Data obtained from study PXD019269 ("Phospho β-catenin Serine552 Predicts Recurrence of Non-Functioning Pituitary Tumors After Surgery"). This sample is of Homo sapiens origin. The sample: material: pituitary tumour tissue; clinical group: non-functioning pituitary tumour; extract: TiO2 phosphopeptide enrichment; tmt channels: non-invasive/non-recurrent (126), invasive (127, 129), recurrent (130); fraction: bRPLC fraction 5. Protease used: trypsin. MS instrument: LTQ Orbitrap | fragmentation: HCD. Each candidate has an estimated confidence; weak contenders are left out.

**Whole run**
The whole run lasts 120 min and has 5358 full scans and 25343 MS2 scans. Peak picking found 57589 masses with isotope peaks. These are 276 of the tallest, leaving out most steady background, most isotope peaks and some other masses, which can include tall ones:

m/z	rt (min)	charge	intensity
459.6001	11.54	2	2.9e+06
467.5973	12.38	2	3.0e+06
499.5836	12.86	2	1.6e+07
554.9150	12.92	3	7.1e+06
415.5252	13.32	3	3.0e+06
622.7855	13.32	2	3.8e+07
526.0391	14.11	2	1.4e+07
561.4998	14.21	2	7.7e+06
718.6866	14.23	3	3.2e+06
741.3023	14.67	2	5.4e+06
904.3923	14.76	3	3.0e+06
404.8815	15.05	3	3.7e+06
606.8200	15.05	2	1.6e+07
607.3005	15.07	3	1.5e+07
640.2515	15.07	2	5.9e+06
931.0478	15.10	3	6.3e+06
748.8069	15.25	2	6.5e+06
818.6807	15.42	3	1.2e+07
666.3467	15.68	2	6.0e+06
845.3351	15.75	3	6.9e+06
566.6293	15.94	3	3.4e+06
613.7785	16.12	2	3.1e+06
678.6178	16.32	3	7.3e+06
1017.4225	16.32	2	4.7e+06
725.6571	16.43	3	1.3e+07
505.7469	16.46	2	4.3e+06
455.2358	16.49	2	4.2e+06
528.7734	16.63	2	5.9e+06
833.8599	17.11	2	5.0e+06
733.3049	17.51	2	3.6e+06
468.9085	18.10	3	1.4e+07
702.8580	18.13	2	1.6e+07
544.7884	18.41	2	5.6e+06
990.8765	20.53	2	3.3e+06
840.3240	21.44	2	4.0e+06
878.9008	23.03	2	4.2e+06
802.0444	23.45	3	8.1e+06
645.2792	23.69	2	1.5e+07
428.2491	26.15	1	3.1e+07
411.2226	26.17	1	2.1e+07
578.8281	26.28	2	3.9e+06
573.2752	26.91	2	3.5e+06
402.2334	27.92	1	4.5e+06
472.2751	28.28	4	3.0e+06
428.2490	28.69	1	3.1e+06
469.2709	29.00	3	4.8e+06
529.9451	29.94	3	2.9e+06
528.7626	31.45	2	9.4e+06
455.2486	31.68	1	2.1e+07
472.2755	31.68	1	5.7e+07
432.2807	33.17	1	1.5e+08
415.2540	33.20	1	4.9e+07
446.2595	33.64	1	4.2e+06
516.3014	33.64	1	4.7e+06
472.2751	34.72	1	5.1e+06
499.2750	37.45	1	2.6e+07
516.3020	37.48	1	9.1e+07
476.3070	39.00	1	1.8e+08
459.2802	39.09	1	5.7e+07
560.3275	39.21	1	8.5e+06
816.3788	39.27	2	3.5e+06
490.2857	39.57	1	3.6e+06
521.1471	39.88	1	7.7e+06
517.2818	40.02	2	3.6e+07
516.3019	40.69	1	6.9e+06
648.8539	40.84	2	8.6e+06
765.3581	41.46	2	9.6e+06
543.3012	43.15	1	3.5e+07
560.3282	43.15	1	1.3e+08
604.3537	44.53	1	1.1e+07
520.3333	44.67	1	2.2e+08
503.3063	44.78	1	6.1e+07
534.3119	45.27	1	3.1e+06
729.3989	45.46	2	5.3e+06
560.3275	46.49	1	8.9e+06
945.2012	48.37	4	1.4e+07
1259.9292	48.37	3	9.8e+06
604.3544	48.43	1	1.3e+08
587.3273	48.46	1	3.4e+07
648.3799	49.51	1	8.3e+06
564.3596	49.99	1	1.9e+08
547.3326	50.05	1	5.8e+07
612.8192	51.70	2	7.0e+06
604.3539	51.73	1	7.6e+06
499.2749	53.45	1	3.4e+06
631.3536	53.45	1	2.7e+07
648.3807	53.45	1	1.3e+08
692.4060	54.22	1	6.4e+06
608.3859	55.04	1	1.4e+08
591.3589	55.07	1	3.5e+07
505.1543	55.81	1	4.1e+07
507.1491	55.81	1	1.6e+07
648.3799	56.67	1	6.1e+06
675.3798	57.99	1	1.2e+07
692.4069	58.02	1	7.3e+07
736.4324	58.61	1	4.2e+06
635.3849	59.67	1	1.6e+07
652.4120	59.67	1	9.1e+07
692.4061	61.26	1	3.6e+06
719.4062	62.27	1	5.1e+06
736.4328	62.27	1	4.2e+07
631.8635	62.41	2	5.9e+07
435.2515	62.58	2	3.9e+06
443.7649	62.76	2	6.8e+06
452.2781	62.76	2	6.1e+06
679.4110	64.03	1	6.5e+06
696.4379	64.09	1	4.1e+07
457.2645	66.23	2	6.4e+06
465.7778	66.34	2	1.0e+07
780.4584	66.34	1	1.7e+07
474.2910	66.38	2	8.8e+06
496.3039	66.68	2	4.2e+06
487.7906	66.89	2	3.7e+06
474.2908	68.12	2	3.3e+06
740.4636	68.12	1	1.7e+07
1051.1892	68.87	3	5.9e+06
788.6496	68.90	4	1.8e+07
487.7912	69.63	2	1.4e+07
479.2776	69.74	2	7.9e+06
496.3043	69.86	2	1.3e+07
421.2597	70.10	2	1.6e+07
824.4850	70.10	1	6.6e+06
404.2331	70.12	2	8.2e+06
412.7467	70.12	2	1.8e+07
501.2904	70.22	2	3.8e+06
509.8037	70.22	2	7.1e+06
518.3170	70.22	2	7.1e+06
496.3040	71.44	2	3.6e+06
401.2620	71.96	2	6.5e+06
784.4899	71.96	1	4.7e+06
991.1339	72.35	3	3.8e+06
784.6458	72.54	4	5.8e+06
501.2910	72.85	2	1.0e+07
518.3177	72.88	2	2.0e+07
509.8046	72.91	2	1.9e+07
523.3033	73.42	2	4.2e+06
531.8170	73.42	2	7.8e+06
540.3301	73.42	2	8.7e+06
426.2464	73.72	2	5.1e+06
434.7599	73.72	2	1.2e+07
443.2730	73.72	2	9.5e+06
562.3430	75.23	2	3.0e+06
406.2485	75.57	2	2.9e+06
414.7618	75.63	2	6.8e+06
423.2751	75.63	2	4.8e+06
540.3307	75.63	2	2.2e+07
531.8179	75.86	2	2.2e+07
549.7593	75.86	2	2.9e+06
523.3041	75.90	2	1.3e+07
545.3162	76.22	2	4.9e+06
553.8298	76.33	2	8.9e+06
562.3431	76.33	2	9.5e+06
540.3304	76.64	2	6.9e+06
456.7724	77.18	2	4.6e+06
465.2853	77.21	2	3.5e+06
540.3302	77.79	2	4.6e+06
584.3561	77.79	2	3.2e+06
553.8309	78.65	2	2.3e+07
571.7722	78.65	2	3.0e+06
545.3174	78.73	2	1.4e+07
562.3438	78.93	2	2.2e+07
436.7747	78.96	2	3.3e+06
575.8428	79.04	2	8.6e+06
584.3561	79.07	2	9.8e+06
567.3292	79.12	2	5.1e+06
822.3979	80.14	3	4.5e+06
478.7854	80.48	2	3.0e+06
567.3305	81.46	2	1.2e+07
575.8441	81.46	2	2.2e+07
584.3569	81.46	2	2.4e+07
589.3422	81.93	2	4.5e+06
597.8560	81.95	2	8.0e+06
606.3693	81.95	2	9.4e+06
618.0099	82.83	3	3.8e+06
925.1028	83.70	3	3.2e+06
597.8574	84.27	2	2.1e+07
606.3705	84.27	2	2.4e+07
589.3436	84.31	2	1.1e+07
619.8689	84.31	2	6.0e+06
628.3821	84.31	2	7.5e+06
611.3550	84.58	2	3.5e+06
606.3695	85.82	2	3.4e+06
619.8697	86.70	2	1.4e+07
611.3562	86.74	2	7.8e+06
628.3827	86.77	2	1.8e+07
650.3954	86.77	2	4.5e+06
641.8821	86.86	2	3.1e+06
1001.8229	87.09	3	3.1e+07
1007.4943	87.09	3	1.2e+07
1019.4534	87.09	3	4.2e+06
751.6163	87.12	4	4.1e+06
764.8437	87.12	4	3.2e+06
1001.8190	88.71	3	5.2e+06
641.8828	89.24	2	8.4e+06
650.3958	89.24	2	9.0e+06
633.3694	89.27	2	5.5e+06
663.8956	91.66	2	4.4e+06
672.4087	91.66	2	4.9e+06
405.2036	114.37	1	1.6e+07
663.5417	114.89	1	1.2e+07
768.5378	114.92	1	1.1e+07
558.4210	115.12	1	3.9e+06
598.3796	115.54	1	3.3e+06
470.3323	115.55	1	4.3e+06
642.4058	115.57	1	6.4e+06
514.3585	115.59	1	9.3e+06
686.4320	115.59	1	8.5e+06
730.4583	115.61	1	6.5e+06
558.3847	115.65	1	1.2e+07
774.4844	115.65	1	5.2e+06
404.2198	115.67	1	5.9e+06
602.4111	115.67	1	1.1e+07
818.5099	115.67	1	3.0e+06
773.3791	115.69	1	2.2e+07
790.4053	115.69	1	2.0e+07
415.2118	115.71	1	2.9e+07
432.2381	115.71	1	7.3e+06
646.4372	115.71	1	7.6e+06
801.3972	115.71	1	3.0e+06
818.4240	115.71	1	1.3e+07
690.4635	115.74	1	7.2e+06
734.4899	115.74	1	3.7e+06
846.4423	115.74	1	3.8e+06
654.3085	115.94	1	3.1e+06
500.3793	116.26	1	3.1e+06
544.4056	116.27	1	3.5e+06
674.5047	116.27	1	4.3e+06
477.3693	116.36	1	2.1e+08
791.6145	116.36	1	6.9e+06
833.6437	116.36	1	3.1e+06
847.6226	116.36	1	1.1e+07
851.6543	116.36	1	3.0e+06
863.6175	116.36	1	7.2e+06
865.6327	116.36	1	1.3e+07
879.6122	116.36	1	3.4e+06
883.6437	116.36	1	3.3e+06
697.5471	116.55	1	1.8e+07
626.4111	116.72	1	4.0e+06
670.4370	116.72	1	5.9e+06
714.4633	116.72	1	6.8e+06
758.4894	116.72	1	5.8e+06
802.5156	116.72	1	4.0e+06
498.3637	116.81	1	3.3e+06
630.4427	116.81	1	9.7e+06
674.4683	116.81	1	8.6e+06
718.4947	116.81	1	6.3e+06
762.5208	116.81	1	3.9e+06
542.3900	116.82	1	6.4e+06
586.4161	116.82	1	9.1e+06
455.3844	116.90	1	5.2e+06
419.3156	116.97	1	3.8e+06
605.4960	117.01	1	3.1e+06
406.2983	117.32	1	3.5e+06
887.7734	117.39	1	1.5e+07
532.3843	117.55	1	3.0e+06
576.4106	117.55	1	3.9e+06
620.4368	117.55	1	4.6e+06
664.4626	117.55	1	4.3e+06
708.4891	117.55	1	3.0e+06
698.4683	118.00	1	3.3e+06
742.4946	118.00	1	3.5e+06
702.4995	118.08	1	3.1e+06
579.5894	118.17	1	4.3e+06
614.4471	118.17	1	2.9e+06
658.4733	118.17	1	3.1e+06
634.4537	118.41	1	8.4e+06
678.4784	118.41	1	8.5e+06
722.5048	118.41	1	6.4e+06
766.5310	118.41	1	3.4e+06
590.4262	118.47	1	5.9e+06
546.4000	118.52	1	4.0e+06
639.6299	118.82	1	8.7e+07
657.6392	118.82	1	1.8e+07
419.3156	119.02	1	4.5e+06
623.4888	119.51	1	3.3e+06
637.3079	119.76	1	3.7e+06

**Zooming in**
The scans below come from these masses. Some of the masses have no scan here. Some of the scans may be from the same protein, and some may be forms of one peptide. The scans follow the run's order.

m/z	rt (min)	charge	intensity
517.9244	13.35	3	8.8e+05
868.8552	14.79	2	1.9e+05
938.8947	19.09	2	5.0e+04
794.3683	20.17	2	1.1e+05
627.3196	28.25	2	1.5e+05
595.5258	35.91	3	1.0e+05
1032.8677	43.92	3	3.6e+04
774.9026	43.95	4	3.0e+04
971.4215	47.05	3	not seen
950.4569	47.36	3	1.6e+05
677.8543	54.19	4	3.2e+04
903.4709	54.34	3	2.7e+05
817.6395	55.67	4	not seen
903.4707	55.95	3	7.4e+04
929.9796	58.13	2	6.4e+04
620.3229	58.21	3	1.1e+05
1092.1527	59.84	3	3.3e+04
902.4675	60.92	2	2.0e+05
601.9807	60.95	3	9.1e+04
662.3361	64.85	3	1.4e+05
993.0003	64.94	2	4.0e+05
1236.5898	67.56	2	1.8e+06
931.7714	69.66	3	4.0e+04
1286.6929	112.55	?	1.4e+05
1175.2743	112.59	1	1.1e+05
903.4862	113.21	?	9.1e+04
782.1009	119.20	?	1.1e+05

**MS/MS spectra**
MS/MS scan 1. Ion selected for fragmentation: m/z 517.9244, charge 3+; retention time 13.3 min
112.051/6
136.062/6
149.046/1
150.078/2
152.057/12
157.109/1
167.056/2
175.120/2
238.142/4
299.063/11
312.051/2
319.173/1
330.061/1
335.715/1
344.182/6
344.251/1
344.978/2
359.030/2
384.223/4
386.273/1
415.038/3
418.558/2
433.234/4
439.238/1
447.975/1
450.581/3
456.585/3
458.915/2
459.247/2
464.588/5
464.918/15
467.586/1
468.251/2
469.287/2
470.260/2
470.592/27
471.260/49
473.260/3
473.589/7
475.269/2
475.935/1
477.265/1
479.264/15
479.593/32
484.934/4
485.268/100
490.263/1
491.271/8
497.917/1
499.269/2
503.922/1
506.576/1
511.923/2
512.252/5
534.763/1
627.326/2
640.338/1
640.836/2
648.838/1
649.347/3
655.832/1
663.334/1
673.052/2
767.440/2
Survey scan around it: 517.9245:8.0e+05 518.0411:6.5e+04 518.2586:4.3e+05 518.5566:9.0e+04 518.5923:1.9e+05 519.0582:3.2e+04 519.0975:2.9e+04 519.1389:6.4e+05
Top hit: [TMT6plex]-RPNTS[Phospho]PDRGSR - strong; or [TMT6plex]-RPNT[Phospho]SPDRGSR - very weak
Source protein: Zinc finger CCCH domain-containing protein 18 (ZC3H18, Q86VM9)
Marked peaks (top candidate): 175.120 y1, 319.173 y3, 238.142 y4 2+, 344.182 y6 2+, 386.273 b1, 157.109 y1-H2O, 534.763 y10-H3PO4 2+, 767.440 b5-H3PO4, 384.223 b5-H3PO4 2+, 490.263 b7-H3PO4 2+, 640.338 b10-H3PO4 2+, 485.268 p-H3PO4 3+, 511.923 p-H2O 3+, 512.252 p-NH3 3+, 640.836 b10-H3PO4 2+ M+1

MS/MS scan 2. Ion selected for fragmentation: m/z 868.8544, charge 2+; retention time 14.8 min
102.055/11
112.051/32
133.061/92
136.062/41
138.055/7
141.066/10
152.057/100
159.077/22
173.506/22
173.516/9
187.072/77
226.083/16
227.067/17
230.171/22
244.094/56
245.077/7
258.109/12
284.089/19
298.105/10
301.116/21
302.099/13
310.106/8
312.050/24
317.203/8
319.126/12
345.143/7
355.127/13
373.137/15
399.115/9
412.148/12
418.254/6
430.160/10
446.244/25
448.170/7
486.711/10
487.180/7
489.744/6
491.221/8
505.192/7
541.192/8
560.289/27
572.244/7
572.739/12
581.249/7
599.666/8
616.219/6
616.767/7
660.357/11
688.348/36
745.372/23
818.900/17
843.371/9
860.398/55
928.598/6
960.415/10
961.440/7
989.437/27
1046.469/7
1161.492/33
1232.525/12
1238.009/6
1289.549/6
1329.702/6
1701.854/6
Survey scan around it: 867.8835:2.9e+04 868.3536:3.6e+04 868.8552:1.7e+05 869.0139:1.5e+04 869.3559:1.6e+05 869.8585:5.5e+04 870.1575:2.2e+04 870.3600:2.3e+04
Top hit: [TMT6plex]-SENQGDEGDAGEGEN - very strong
Source protein: 14-3-3 protein beta/alpha (YWHAB, P31946)
Marked peaks: 133.061 y1, 319.126 y3, 448.170 y4, 505.192 y5, 317.203 b1, 446.244 b2, 560.289 b3, 688.348 b4, 745.372 b5, 860.398 b6, 989.437 b7, 1046.469 b8, 1161.492 b9, 1232.525 b10, 1289.549 b11, 244.094 y2-H2O, 245.077 y2-NH3, 301.116 y3-H2O, 302.099 y3-NH3, 430.160 y4-H2O, 487.180 y5-H2O, 843.371 b6-NH3, 418.254 a2, 660.357 a4, 961.440 a7, 159.077 int(EG-CO), 187.072 int(EG), 258.109 int(AGE), 373.137 int(EGDA), 102.055 E immonium, 230.171 tag ion

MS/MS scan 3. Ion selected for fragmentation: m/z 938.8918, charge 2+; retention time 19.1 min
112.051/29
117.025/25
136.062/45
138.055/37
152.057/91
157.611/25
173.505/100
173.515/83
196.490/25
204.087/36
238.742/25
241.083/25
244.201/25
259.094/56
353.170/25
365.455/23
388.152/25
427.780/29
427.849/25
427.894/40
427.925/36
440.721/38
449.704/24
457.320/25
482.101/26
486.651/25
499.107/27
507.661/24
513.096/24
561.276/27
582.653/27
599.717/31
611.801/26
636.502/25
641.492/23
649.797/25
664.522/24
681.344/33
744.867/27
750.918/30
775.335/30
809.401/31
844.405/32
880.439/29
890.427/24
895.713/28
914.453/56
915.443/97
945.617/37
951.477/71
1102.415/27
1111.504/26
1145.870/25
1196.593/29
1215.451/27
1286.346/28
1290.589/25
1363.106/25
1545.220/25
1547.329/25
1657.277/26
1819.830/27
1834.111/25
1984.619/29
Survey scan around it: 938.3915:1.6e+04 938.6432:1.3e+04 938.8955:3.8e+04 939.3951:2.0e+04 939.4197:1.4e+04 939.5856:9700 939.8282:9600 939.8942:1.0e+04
Top hit: [TMT6plex]-GGSYSQAAC[Carbamidomethyl]SDSAQGSD - moderate
Source protein: HLA class I histocompatibility antigen, B alpha chain (HLA-B, P01889), if the peptide is right
Marked peaks: 681.344 b5, 809.401 b6, 880.439 b7, 951.477 b8, 1111.504 b9, 388.152 y4-H2O

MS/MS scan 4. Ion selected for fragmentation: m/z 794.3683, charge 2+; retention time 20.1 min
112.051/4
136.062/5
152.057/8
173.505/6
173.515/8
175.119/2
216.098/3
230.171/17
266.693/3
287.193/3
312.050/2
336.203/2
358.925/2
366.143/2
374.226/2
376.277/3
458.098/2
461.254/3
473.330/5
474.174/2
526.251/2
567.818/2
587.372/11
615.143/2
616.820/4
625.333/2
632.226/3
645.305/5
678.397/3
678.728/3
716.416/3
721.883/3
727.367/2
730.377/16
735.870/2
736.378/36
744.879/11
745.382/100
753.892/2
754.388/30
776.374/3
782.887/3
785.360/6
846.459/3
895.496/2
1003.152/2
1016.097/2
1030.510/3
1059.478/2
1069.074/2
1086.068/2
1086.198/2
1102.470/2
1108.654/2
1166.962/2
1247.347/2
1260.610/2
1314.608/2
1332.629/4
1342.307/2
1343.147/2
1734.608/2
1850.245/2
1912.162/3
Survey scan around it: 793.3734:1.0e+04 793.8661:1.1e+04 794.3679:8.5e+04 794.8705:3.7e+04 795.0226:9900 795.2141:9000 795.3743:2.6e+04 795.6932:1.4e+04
Top hit: [TMT6plex]-GSSS[Phospho]DEEGGPK[TMT6plex] - strong
Source protein: A-kinase anchor protein 12 (AKAP12, Q02952)
Marked peaks: 376.277 y1, 473.330 y2, 587.372 y4, 716.416 y5, 287.193 b1, 374.226 b2, 461.254 b3, 645.305 b5-H3PO4, 745.382 p-H3PO4 2+, 785.360 p-H2O 2+, 230.171 tag ion

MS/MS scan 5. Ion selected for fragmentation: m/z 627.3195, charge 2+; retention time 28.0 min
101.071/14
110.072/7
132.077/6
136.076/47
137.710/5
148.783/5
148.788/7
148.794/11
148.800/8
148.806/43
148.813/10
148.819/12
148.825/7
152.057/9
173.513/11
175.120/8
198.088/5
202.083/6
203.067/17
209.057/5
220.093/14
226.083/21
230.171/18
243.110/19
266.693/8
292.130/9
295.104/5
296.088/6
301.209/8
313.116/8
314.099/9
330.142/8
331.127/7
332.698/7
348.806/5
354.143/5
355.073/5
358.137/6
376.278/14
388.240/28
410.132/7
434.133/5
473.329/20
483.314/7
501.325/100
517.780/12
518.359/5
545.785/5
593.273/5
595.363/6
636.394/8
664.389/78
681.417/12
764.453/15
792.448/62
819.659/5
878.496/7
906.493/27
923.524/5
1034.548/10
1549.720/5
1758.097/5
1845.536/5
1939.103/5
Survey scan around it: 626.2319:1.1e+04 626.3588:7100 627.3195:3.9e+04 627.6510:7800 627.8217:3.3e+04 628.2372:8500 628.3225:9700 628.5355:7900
Top hit: [TMT6plex]-ASIYQNQNS - very strong
Source protein: Zinc finger protein ubi-d4 (DPF2, Q92785)
Marked peaks: 220.093 y2, 301.209 b1, 388.240 b2, 501.325 b3, 664.389 b4, 792.448 b5, 906.493 b6, 1034.548 b7, 202.083 y2-H2O, 203.067 y2-NH3, 330.142 y3-H2O, 331.127 y3-NH3, 483.314 b3-H2O, 473.329 a3, 636.394 a4, 764.453 a5, 878.496 a6, 243.110 int(QN), 292.130 int(YQ), 101.071 Q immonium, 136.076 Y immonium, 230.171 tag ion

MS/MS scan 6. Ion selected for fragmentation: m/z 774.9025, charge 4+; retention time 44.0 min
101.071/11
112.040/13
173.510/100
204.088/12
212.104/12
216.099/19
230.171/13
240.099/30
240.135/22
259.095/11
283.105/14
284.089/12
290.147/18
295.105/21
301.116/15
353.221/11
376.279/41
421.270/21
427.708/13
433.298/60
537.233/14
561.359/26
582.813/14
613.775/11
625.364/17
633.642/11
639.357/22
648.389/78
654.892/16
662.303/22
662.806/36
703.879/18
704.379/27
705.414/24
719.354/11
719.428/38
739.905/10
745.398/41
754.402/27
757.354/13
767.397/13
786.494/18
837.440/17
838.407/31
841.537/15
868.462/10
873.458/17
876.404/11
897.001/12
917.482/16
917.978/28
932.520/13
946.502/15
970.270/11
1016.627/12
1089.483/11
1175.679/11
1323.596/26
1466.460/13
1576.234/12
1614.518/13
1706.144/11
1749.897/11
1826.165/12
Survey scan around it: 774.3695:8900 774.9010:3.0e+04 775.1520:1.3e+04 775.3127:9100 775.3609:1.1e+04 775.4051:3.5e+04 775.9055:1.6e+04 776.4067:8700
Top hit: [TMT6plex]-GQK[TMT6plex]S[Phospho]PGALETPSAAGSQGNTASQGK[TMT6plex] - very strong
Source protein: PALM2-AKAP2 fusion protein (PALM2AKAP2, Q9Y2D5)
Marked peaks: 376.279 y1, 433.298 y2, 561.359 y3, 648.389 y4, 719.428 y5, 582.813 b7 2+, 639.357 b8 2+, 703.879 b9 2+, 754.402 b10 2+, 917.482 b14 2+, 841.537 b4-H3PO4, 421.270 b4-H3PO4 2+, 654.892 b9-H3PO4 2+, 705.414 b10-H3PO4 2+, 745.398 b10-H2O 2+, 837.440 b12-H2O 2+, 873.458 b13-NH3 2+, 897.001 b15-H3PO4 2+, 216.099 int(AGS), 101.071 Q immonium, 230.171 tag ion, 704.379 b9 2+ M+1, 917.978 b14 2+ M+1

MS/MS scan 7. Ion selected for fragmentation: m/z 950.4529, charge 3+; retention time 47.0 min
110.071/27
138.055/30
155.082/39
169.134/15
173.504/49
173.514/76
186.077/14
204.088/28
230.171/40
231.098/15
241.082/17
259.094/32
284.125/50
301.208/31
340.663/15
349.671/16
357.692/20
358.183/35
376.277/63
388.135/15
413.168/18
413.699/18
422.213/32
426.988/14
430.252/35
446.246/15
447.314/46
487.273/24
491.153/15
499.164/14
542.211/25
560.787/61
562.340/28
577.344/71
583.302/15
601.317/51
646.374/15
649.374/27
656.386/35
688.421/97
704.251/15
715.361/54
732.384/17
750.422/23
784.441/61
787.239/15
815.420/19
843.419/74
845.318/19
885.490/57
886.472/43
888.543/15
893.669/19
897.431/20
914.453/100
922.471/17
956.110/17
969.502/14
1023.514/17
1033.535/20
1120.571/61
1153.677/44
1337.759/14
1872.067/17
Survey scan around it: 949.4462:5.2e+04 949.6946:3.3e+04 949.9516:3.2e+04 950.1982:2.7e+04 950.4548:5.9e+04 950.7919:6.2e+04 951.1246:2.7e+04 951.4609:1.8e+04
Top hit: [TMT6plex]-ESPLQTPTEDGSEEPGSETSDAK[TMT6plex] - very strong
Source protein: Microtubule-associated protein tau (MAPT, P10636)
Marked peaks: 376.277 y1, 447.314 y2, 562.340 y3, 649.374 y4, 750.422 y5, 1023.514 y8, 1120.571 y9, 560.787 y9 2+, 446.246 b2, 656.386 b4, 784.441 b5, 885.490 b6, 284.125 int(EPG), 413.168 int(EEPG), 230.171 tag ion

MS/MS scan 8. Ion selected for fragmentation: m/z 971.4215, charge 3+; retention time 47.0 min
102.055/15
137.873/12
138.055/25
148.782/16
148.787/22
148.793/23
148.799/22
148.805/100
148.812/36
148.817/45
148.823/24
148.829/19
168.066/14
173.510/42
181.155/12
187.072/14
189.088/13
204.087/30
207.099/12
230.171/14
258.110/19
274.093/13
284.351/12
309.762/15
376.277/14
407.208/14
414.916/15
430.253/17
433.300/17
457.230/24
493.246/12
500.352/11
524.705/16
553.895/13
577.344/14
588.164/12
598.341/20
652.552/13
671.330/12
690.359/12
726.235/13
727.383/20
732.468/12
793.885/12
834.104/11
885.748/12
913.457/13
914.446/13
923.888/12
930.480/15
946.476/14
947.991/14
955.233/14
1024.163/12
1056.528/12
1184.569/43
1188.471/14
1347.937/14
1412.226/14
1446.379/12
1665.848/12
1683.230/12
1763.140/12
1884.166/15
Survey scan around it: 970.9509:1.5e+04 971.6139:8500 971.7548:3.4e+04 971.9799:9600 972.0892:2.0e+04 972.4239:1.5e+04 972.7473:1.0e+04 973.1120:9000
Top hit: [TMT6plex]-EAPAEGEAAEPGS[Phospho]PTAAEGEAASAASSTS - weak; or [TMT6plex]-EAPAEGEAAEPGSPTAAEGEAAS[Phospho]AASSTS - very weak; or [TMT6plex]-EAPAEGEAAEPGSPTAAEGEAASAAS[Phospho]STS - very weak
Source protein: Myristoylated alanine-rich C-kinase substrate (MARCKS, P29966), if the peptide is right
Marked peaks (top candidate): 207.099 y2, 430.253 b2, 598.341 b4, 727.383 b5, 913.457 b7, 1184.569 b10, 189.088 y2-H2O, 102.055 E immonium, 230.171 tag ion

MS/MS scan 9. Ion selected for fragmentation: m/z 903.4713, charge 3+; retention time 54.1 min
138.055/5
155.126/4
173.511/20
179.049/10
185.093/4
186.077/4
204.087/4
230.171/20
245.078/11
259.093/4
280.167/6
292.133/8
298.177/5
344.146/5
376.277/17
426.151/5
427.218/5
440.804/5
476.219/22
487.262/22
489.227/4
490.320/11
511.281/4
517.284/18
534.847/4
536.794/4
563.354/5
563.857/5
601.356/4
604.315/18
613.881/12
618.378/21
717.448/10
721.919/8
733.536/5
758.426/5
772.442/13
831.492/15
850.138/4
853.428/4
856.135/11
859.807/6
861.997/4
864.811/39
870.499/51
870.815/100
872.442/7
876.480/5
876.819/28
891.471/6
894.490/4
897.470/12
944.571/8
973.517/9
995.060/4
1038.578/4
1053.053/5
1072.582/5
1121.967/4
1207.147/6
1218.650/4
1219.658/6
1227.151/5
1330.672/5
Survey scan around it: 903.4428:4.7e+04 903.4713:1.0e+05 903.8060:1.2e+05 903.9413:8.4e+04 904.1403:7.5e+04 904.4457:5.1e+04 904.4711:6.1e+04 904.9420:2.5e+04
Top hit: [TMT6plex]-SAESPTS[Phospho]PVTSETGSTFK[TMT6plex]K[TMT6plex] - strong
Source protein: A-kinase anchor protein 12 (AKAP12, Q02952)
Marked peaks: 376.277 y1, 733.536 y2, 440.804 y3 2+, 534.847 y5 2+, 563.354 y6 2+, 613.881 y7 2+, 721.919 y9 2+, 772.442 y10 2+, 870.499 y12 2+, 1053.053 y15 2+, 517.284 b3, 604.315 b4, 861.997 y12-NH3 2+, 870.815 p-H3PO4 3+, 897.470 p-H2O 3+, 280.167 int(PVT-H2O), 298.177 int(PVT), 230.171 tag ion, 563.857 y6 2+ M+1

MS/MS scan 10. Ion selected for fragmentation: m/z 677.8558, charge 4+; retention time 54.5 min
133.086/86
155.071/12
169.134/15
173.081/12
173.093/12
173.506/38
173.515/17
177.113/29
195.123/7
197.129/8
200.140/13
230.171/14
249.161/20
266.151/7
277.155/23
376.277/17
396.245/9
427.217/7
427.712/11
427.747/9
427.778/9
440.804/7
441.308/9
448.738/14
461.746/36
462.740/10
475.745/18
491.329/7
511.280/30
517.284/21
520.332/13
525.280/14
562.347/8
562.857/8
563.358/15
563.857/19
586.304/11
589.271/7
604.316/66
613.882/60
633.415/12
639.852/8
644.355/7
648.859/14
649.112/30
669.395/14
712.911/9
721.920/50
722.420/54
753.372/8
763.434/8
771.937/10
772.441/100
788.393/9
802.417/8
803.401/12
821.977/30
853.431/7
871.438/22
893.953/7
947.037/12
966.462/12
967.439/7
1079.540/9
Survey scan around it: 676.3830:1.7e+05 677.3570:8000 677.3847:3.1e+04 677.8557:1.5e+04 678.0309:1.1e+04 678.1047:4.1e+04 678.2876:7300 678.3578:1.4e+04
Same neutral mass as scan 9, in a different charge state and at about the same time. Recurring here: that scan's b3, b4, y1, y3 2+, y6 2+, y7 2+, y9 2+ and y10 2+.
Top hit: [TMT6plex]-SAESPTS[Phospho]PVTSETGSTFK[TMT6plex]K[TMT6plex] - very strong
Source protein: A-kinase anchor protein 12 (AKAP12, Q02952)
Marked peaks: 376.277 y1, 440.804 y3 2+, 491.329 y4 2+, 563.358 y6 2+, 613.882 y7 2+, 721.920 y9 2+, 772.441 y10 2+, 821.977 y11 2+, 517.284 b3, 604.316 b4, 802.417 b6, 669.395 y8-H2O 2+, 712.911 y9-H2O 2+, 763.434 y10-H2O 2+, 586.304 b4-H2O, 871.438 b7-H3PO4, 230.171 tag ion, 563.857 y6 2+ M+1, 722.420 y9 2+ M+1

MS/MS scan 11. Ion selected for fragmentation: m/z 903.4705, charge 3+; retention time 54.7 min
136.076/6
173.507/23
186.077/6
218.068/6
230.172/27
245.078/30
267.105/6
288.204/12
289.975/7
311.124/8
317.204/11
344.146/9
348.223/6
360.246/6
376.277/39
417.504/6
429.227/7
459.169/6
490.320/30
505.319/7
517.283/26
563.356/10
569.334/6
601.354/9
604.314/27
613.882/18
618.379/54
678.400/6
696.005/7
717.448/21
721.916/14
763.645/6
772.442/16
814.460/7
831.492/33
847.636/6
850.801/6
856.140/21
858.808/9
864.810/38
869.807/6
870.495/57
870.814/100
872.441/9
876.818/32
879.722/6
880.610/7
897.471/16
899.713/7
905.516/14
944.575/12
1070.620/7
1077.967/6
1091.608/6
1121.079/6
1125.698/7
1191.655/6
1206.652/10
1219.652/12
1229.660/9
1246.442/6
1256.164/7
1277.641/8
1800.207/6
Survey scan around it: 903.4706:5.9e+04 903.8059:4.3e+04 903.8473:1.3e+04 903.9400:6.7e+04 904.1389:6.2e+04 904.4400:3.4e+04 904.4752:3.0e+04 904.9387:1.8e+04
The same precursor as scan 9. The peaks in common include scan 9's b3, b4, y1, y6 2+, y7 2+, y9 2+, y10 2+ and y12 2+.
Top hit: [TMT6plex]-SAESPTS[Phospho]PVTSETGSTFK[TMT6plex]K[TMT6plex] - strong; or [TMT6plex]-SAESPT[Phospho]SPVTSETGSTFK[TMT6plex]K[TMT6plex] - very weak
Source protein: A-kinase anchor protein 12 (AKAP12, Q02952)
Marked peaks (top candidate): 376.277 y1, 880.610 y3, 1125.698 y6, 563.356 y6 2+, 613.882 y7 2+, 678.400 y8 2+, 721.916 y9 2+, 772.442 y10 2+, 870.495 y12 2+, 317.204 b1, 517.283 b3, 604.314 b4, 360.246 a2, 870.814 p-H3PO4 3+, 897.471 p-H2O 3+, 230.172 tag ion

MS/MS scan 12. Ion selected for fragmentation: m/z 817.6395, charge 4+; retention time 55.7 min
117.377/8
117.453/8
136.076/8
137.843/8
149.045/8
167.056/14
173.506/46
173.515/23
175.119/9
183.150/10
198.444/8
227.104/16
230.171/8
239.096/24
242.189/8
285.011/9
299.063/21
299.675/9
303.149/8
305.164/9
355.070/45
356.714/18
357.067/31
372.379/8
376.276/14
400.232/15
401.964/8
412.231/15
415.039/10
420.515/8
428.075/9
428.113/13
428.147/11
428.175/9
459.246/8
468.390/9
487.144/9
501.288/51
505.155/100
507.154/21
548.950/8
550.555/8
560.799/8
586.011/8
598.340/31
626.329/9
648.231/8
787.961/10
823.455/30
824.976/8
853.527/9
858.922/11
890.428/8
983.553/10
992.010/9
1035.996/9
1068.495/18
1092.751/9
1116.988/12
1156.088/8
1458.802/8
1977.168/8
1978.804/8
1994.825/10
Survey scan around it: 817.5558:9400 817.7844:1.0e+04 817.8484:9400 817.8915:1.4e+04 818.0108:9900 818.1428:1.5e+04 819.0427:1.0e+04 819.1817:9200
Top hit: [TMT6plex]-VGDPPQPLPEEPM[Oxidation]EVQGAERAS[Phospho]PEPQR picked at isotope +2 - moderate; or [TMT6plex]-VGDPPQPLPEEP[Oxidation]MEVQGAERAS[Phospho]PEPQR picked at isotope +2 - very weak
Source protein: Large proline-rich protein BAG6 (BAG6, P46379)
Marked peaks (top candidate): 175.119 y1, 400.232 y3, 626.329 y5, 1116.988 y19 2+, 501.288 b3, 598.340 b4, 823.455 b6, 890.428 y16-H3PO4 2+, 230.171 tag ion

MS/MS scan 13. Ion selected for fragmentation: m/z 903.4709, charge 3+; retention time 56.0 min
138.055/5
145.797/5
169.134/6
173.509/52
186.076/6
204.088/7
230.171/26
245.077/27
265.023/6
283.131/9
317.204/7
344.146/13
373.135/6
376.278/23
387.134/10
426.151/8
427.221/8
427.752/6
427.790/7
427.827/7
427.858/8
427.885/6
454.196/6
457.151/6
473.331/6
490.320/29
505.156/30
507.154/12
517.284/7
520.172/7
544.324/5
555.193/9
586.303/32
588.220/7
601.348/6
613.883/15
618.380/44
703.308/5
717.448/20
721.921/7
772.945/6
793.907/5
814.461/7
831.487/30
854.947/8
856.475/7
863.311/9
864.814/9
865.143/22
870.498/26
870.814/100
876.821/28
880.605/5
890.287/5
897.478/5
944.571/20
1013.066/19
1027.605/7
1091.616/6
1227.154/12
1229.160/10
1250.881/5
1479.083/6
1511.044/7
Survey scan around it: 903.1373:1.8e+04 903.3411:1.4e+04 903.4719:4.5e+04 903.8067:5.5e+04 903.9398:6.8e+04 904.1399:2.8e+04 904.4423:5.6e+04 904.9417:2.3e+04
The same precursor as scan 9, but 2 min later. A modification may sit on another residue here, which would move the fragments between the two sites. The peaks in common include scan 9's b3, y1, y7 2+, y9 2+ and y12 2+.
Top hit: [TMT6plex]-SAES[Phospho]PTSPVTSETGSTFK[TMT6plex]K[TMT6plex] - strong
Source protein: A-kinase anchor protein 12 (AKAP12, Q02952)
Marked peaks: 376.278 y1, 880.605 y3, 613.883 y7 2+, 721.921 y9 2+, 870.498 y12 2+, 1013.066 y15 2+, 317.204 b1, 517.284 b3, 586.303 b4-H3PO4, 870.814 p-H3PO4 3+, 897.478 p-H2O 3+, 230.171 tag ion

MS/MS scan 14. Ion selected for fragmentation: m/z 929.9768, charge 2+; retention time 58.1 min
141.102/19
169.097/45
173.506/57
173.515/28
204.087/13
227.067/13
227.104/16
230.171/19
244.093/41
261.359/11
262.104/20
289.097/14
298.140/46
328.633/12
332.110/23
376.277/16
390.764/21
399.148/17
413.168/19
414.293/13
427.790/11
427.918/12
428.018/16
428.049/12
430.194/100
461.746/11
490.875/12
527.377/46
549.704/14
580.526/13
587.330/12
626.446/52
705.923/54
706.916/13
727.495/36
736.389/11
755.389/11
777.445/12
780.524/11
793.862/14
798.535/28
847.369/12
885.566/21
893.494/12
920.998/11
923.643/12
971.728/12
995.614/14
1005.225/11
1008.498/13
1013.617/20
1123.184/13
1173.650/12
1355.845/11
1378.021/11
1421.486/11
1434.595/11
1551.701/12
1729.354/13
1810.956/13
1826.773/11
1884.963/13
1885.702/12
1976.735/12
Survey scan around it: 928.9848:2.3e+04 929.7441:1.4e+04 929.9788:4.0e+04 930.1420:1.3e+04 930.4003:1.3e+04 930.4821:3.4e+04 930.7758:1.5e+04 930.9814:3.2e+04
Top hit: [TMT6plex]-ALLVTASQC[Carbamidomethyl]QQPAEN - very strong
Source protein: Adenylyl cyclase-associated protein 1 (CAP1, Q01518)
Marked peaks: 262.104 y2, 430.194 y4, 414.293 b2, 527.377 b3, 626.446 b4, 727.495 b5, 798.535 b6, 885.566 b7, 1013.617 b8, 1173.650 b9, 244.093 y2-H2O, 413.168 y4-NH3, 780.524 b6-H2O, 995.614 b8-H2O, 298.140 int(PAE), 230.171 tag ion

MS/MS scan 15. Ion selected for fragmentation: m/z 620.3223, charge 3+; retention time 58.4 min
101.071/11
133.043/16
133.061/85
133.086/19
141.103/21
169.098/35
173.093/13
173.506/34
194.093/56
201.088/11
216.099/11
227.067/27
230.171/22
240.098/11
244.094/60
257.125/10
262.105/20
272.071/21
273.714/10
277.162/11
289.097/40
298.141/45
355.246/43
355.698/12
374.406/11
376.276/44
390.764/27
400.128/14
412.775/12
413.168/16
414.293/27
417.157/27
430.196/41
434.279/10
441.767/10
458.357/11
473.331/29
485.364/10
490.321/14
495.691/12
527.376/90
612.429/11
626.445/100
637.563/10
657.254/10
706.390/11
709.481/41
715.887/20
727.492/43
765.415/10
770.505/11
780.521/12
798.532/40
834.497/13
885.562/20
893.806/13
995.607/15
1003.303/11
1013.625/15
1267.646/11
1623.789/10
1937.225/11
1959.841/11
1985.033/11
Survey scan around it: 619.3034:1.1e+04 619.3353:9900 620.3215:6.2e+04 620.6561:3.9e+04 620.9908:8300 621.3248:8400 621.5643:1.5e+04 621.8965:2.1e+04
The same neutral mass as scan 14, at another charge and at about the same time. Recurring here: scan 14's b3, b4, b5, b6, b7, b8, y2 and y4.
Top hit: [TMT6plex]-ALLVTASQC[Carbamidomethyl]QQPAEN - very strong
Source protein: Adenylyl cyclase-associated protein 1 (CAP1, Q01518)
Marked peaks: 133.061 y1, 262.105 y2, 430.196 y4, 414.293 b2, 527.376 b3, 626.445 b4, 727.492 b5, 798.532 b6, 885.562 b7, 1013.625 b8, 244.094 y2-H2O, 413.168 y4-NH3, 709.481 b5-H2O, 780.521 b6-H2O, 995.607 b8-H2O, 141.103 int(PA-CO), 169.098 int(PA), 173.093 int(TA), 201.088 int(AE), 216.099 int(SQ), 257.125 int(QQ), 289.097 int(QC[Carbamidomethyl]), 298.141 int(PAE), 417.157 int(QC[Carbamidomethyl]Q), 101.071 Q immonium, 133.043 C(cam) immonium, 230.171 tag ion

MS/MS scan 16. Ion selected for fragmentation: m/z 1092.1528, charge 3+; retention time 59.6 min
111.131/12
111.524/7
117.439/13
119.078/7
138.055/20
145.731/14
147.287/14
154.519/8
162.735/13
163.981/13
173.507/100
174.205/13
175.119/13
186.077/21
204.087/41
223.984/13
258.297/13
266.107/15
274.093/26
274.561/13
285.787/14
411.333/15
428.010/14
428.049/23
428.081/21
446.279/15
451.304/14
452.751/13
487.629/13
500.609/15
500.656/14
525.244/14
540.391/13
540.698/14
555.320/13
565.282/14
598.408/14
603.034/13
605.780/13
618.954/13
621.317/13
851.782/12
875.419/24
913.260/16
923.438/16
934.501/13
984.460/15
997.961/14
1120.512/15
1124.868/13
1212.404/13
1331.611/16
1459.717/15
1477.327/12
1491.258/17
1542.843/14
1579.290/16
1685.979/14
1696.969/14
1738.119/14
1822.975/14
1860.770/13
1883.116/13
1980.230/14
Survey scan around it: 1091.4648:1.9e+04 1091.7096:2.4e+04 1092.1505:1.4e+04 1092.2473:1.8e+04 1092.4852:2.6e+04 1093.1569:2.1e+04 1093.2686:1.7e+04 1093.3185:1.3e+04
Top hit: [TMT6plex]-GYDSGPEGGAAAS[Phospho]PPPDAELAAC[Carbamidomethyl]HPAAWSR - weak
Source protein: Proline-rich protein 36 (PRR36, Q9H6K5), if the peptide is right
Marked peaks: 175.119 y1, 923.438 y17 2+, 565.282 b3, 1120.512 b10, 1331.611 b13-H3PO4

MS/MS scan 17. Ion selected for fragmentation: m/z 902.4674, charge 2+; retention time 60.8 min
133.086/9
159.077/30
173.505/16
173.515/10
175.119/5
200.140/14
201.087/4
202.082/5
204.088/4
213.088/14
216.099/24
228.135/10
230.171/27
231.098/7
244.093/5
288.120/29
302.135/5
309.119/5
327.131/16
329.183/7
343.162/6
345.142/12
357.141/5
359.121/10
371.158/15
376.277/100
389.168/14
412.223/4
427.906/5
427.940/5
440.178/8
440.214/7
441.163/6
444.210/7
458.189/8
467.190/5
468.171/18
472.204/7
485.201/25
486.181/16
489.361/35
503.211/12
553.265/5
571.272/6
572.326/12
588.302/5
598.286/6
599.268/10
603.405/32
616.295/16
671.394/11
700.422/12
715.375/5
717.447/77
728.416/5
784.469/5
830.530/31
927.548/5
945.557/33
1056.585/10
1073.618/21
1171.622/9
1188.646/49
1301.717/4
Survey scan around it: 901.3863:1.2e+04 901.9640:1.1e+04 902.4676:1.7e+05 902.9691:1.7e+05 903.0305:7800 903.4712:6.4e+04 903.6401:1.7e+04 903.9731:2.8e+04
Top hit: SAETNIDQDINNLK[TMT6plex] - very strong
Source protein: Dystonin (DST, Q03001)
Marked peaks: 376.277 y1, 489.361 y2, 603.405 y3, 717.447 y4, 830.530 y5, 945.557 y6, 1073.618 y7, 1188.646 y8, 159.077 b2, 288.120 b3, 389.168 b4, 503.211 b5, 616.295 b6, 700.422 y4-NH3, 927.548 y6-H2O, 1056.585 y7-NH3, 1171.622 y8-NH3, 371.158 b4-H2O, 485.201 b5-H2O, 486.181 b5-NH3, 598.286 b6-H2O, 599.268 b6-NH3, 588.302 a6, 200.140 int(NI-CO), 201.087 int(AE), 213.088 int(ET-H2O), 216.099 int(TN), 228.135 int(NI), 231.098 int(ET), 244.093 int(DQ), 302.135 int(AET), 327.131 int(ETN-H2O), 329.183 int(TNI), 343.162 int(NID), 345.142 int(ETN), 359.121 int(DQD), 444.210 int(TNID), 472.204 int(IDQD), 230.171 tag ion

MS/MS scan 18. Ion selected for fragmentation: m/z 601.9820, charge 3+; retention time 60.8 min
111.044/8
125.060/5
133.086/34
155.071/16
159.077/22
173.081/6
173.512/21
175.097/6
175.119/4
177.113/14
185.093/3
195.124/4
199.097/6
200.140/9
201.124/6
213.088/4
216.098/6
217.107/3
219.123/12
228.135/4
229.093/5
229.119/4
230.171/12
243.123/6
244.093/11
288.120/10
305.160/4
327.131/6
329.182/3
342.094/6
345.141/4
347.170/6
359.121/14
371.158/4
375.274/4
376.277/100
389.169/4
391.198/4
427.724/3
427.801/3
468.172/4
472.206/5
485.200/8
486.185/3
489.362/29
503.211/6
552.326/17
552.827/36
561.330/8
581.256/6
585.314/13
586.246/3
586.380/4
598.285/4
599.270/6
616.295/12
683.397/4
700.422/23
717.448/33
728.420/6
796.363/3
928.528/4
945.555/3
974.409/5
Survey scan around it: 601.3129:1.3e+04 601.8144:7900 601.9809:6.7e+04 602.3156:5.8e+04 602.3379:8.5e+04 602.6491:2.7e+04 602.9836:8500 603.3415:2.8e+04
Same neutral mass as scan 17, at another charge and at about the same time. The peaks in common include that scan's b3, b4, b5, b6, y1, y2, y4 and y6.
Top hit: SAETNIDQDINNLK[TMT6plex] - very strong
Source protein: Dystonin (DST, Q03001)
Marked peaks: 376.277 y1, 489.362 y2, 717.448 y4, 945.555 y6, 159.077 b2, 288.120 b3, 389.169 b4, 503.211 b5, 616.295 b6, 974.409 b9, 586.380 y3-NH3, 700.422 y4-NH3, 928.528 y6-NH3, 371.158 b4-H2O, 485.200 b5-H2O, 486.185 b5-NH3, 598.285 b6-H2O, 599.270 b6-NH3, 200.140 int(NI-CO), 201.124 int(ID-CO), 216.098 int(TN), 228.135 int(NI), 229.093 int(NN), 229.119 int(ID), 244.093 int(DQ), 327.131 int(ETN-H2O), 329.182 int(TNI), 345.141 int(ETN), 359.121 int(DQD), 472.206 int(IDQD), 230.171 tag ion

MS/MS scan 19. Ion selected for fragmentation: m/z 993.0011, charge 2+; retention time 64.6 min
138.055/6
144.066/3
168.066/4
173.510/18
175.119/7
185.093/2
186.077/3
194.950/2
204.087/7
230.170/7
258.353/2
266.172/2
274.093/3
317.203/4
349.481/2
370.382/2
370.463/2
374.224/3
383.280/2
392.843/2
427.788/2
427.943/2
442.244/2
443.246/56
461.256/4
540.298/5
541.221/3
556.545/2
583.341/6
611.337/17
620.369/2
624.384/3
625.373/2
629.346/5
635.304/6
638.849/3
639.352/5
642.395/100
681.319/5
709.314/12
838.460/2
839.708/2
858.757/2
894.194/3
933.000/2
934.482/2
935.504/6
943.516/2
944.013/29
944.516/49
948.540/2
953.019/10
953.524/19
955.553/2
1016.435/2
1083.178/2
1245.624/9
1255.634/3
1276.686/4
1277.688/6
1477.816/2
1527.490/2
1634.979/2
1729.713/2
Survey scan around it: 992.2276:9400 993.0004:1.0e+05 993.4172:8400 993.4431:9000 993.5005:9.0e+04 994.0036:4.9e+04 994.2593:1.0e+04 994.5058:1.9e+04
Top hit: [TMT6plex]-SGS[Phospho]PAPPEPVDPSLGLR - very strong
Source protein: BAI1-associated protein 3 (BAIAP3, O94812)
Marked peaks: 175.119 y1, 642.395 y6, 1276.686 y12, 638.849 y12 2+, 317.203 b1, 374.224 b2, 541.221 b3, 709.314 b5, 624.384 y6-H2O, 625.373 y6-NH3, 443.246 b3-H3PO4, 540.298 b4-H3PO4, 611.337 b5-H3PO4, 934.482 b8-H3PO4, 1245.624 b11-H3PO4, 681.319 a5, 944.013 p-H3PO4 2+, 185.093 int(PS), 635.304 int(PPEPVD), 230.170 tag ion, 944.516 p-H3PO4 2+ M+1

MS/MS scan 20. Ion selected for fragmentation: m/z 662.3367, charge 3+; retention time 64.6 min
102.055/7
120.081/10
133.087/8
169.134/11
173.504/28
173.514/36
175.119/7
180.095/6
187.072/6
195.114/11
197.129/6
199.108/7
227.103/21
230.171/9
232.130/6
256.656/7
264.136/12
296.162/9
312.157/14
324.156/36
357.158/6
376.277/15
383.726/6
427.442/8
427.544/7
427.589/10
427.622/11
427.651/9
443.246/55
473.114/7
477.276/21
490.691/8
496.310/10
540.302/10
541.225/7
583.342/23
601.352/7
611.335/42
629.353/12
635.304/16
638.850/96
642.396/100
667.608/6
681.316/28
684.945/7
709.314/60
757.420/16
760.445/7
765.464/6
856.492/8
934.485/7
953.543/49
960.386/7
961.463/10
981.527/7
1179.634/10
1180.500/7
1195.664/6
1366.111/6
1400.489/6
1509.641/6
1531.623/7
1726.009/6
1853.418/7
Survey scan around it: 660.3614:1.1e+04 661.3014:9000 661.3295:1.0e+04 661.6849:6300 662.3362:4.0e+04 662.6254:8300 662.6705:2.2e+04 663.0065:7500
The same neutral mass as scan 19, in a different charge state and at about the same time. Recurring here: that scan's b3, b5, y1, y6 and y12 2+.
Top hit: [TMT6plex]-SGS[Phospho]PAPPEPVDPSLGLR - strong; or [TMT6plex]-S[Phospho]GSPAPPEPVDPSLGLR - very weak
Source protein: BAI1-associated protein 3 (BAIAP3, O94812)
Marked peaks (top candidate): 175.119 y1, 642.396 y6, 757.420 y7, 856.492 y8, 953.543 y9, 477.276 y9 2+, 1179.634 y11, 638.850 y12 2+, 541.225 b3, 709.314 b5, 443.246 b3-H3PO4, 540.302 b4-H3PO4, 611.335 b5-H3PO4, 934.485 b8-H3PO4, 681.316 a5, 169.134 int(PV-CO), 195.114 int(PP), 197.129 int(PV), 199.108 int(PE-CO), 227.103 int(PE), 312.157 int(PVD), 324.156 int(PPE), 635.304 int(PPEPVD), 102.055 E immonium, 230.171 tag ion

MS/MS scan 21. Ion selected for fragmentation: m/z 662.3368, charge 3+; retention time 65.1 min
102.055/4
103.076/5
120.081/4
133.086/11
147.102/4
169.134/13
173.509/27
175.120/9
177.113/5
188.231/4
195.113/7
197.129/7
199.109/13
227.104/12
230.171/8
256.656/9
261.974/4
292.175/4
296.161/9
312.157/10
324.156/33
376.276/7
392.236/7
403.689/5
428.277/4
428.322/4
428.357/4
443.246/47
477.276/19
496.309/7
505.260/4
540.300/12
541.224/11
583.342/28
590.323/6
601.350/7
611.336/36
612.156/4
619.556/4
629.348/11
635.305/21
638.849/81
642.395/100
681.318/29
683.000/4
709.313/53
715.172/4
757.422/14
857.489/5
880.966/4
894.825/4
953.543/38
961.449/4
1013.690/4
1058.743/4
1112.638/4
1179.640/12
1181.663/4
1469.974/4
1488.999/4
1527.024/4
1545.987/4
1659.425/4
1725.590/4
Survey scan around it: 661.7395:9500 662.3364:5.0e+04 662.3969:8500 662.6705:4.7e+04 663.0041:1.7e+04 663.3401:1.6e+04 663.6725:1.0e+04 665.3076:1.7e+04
Same precursor as scan 20. Shared peaks include that scan's b5, y1, y6, y7, y9, y9 2+, y11 and y12 2+.
Top hit: [TMT6plex]-SGS[Phospho]PAPPEPVDPSLGLR - strong
Source protein: BAI1-associated protein 3 (BAIAP3, O94812)
Marked peaks: 175.120 y1, 642.395 y6, 757.422 y7, 953.543 y9, 477.276 y9 2+, 1179.640 y11, 590.323 y11 2+, 638.849 y12 2+, 541.224 b3, 709.313 b5, 443.246 b3-H3PO4, 540.300 b4-H3PO4, 611.336 b5-H3PO4, 681.318 a5, 169.134 int(PV-CO), 195.113 int(PP), 197.129 int(PV), 199.109 int(PE-CO), 227.104 int(PE), 312.157 int(PVD), 324.156 int(PPE), 635.305 int(PPEPVD), 102.055 E immonium, 230.171 tag ion

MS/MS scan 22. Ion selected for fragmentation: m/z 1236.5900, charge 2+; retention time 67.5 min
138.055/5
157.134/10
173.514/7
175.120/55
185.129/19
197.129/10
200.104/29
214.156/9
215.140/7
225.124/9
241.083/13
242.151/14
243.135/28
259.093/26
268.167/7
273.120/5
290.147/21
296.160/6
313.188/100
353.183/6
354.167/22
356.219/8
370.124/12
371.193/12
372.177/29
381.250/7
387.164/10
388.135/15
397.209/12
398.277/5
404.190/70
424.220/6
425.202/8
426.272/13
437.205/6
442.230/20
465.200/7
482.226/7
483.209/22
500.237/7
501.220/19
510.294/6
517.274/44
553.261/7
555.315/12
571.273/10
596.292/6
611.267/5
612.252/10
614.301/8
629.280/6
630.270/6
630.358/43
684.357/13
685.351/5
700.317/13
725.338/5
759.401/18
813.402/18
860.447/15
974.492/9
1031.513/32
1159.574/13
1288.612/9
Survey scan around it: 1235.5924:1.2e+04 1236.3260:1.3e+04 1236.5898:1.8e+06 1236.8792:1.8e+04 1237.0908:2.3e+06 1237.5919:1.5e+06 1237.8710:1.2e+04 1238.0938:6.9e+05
Top hit: no peptide assigned

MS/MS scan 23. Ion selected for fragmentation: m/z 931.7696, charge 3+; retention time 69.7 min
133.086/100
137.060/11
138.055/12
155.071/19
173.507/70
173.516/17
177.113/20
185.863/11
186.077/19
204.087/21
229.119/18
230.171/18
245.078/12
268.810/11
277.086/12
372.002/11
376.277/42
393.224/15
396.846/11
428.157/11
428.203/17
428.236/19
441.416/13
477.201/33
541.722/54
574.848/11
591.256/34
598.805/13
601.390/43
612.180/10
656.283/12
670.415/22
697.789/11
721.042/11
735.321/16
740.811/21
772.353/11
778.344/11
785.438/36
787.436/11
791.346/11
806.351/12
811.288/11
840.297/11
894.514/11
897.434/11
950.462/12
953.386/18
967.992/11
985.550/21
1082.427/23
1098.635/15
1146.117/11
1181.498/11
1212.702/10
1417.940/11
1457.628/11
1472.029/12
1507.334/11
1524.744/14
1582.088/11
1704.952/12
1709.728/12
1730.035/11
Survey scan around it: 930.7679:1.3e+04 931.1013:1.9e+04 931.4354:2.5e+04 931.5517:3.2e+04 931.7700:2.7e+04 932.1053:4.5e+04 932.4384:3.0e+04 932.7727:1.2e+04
Top hit: [TMT6plex]-EC[Carbamidomethyl]SEAM[Oxidation]EVETSVISIDS[Phospho]PQK[TMT6plex] - very strong
Source protein: TP53-binding protein 1 (TP53BP1, Q12888)
Marked peaks: 376.277 y1, 601.390 y3, 598.805 y8 2+, 735.321 b4, 806.351 b5, 953.386 b6, 1082.427 b7, 1181.498 b8, 670.415 y4-H3PO4, 785.438 y5-H3PO4, 393.224 y5-H3PO4 2+, 985.550 y7-H3PO4, 1098.635 y8-H3PO4, 230.171 tag ion

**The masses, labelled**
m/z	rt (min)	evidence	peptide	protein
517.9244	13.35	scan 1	[TMT6plex]-RPNTS[Phospho]PDRGSR (site uncertain)	ZC3H18
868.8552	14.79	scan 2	[TMT6plex]-SENQGDEGDAGEGEN	YWHAB
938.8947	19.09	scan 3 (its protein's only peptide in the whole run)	[TMT6plex]-GGSYSQAAC[Carbamidomethyl]SDSAQGSD (uncertain)	HLA-B, if the peptide is right (rests on one peptide)
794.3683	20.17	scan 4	[TMT6plex]-GSSS[Phospho]DEEGGPK[TMT6plex]	AKAP12
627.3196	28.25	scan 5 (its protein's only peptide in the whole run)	[TMT6plex]-ASIYQNQNS	DPF2 (rests on one peptide)
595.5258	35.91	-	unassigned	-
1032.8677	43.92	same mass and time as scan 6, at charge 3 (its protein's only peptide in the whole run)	[TMT6plex]-GQK[TMT6plex]S[Phospho]PGALETPSAAGSQGNTASQGK[TMT6plex]	PALM2AKAP2 (rests on one peptide)
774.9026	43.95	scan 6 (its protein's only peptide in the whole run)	[TMT6plex]-GQK[TMT6plex]S[Phospho]PGALETPSAAGSQGNTASQGK[TMT6plex]	PALM2AKAP2 (rests on one peptide)
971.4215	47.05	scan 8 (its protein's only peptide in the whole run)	[TMT6plex]-EAPAEGEAAEPGS[Phospho]PTAAEGEAASAASSTS (only a guess)	MARCKS, if the peptide is right (rests on one peptide)
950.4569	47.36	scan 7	[TMT6plex]-ESPLQTPTEDGSEEPGSETSDAK[TMT6plex]	MAPT
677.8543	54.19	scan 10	[TMT6plex]-SAESPTS[Phospho]PVTSETGSTFK[TMT6plex]K[TMT6plex]	AKAP12
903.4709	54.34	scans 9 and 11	[TMT6plex]-SAESPTS[Phospho]PVTSETGSTFK[TMT6plex]K[TMT6plex]	AKAP12
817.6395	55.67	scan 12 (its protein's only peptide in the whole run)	[TMT6plex]-VGDPPQPLPEEPM[Oxidation]EVQGAERAS[Phospho]PEPQR picked at isotope +2 (site uncertain)	BAG6 (rests on one peptide)
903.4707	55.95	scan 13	[TMT6plex]-SAES[Phospho]PTSPVTSETGSTFK[TMT6plex]K[TMT6plex]	AKAP12
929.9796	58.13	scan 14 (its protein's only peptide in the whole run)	[TMT6plex]-ALLVTASQC[Carbamidomethyl]QQPAEN	CAP1 (rests on one peptide)
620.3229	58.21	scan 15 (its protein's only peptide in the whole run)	[TMT6plex]-ALLVTASQC[Carbamidomethyl]QQPAEN	CAP1 (rests on one peptide)
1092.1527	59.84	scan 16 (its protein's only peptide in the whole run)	[TMT6plex]-GYDSGPEGGAAAS[Phospho]PPPDAELAAC[Carbamidomethyl]HPAAWSR (uncertain)	PRR36, if the peptide is right (rests on one peptide)
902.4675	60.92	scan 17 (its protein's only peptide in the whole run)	SAETNIDQDINNLK[TMT6plex]	DST (rests on one peptide)
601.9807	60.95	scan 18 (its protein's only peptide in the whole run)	SAETNIDQDINNLK[TMT6plex]	DST (rests on one peptide)
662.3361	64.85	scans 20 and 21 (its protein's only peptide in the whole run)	[TMT6plex]-SGS[Phospho]PAPPEPVDPSLGLR	BAIAP3 (rests on one peptide)
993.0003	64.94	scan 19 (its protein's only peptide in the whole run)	[TMT6plex]-SGS[Phospho]PAPPEPVDPSLGLR	BAIAP3 (rests on one peptide)
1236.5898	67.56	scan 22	unassigned	-
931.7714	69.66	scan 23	[TMT6plex]-EC[Carbamidomethyl]SEAM[Oxidation]EVETSVISIDS[Phospho]PQK[TMT6plex]	TP53BP1
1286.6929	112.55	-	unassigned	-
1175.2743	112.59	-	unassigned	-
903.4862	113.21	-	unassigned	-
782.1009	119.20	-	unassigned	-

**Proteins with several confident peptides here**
- Scans 4, 9, 10, 11 and 13: 2 peptides of A-kinase anchor protein 12 (AKAP12, Q02952). These scans cover residues 280-298 and 695-705 of its 1782 residues.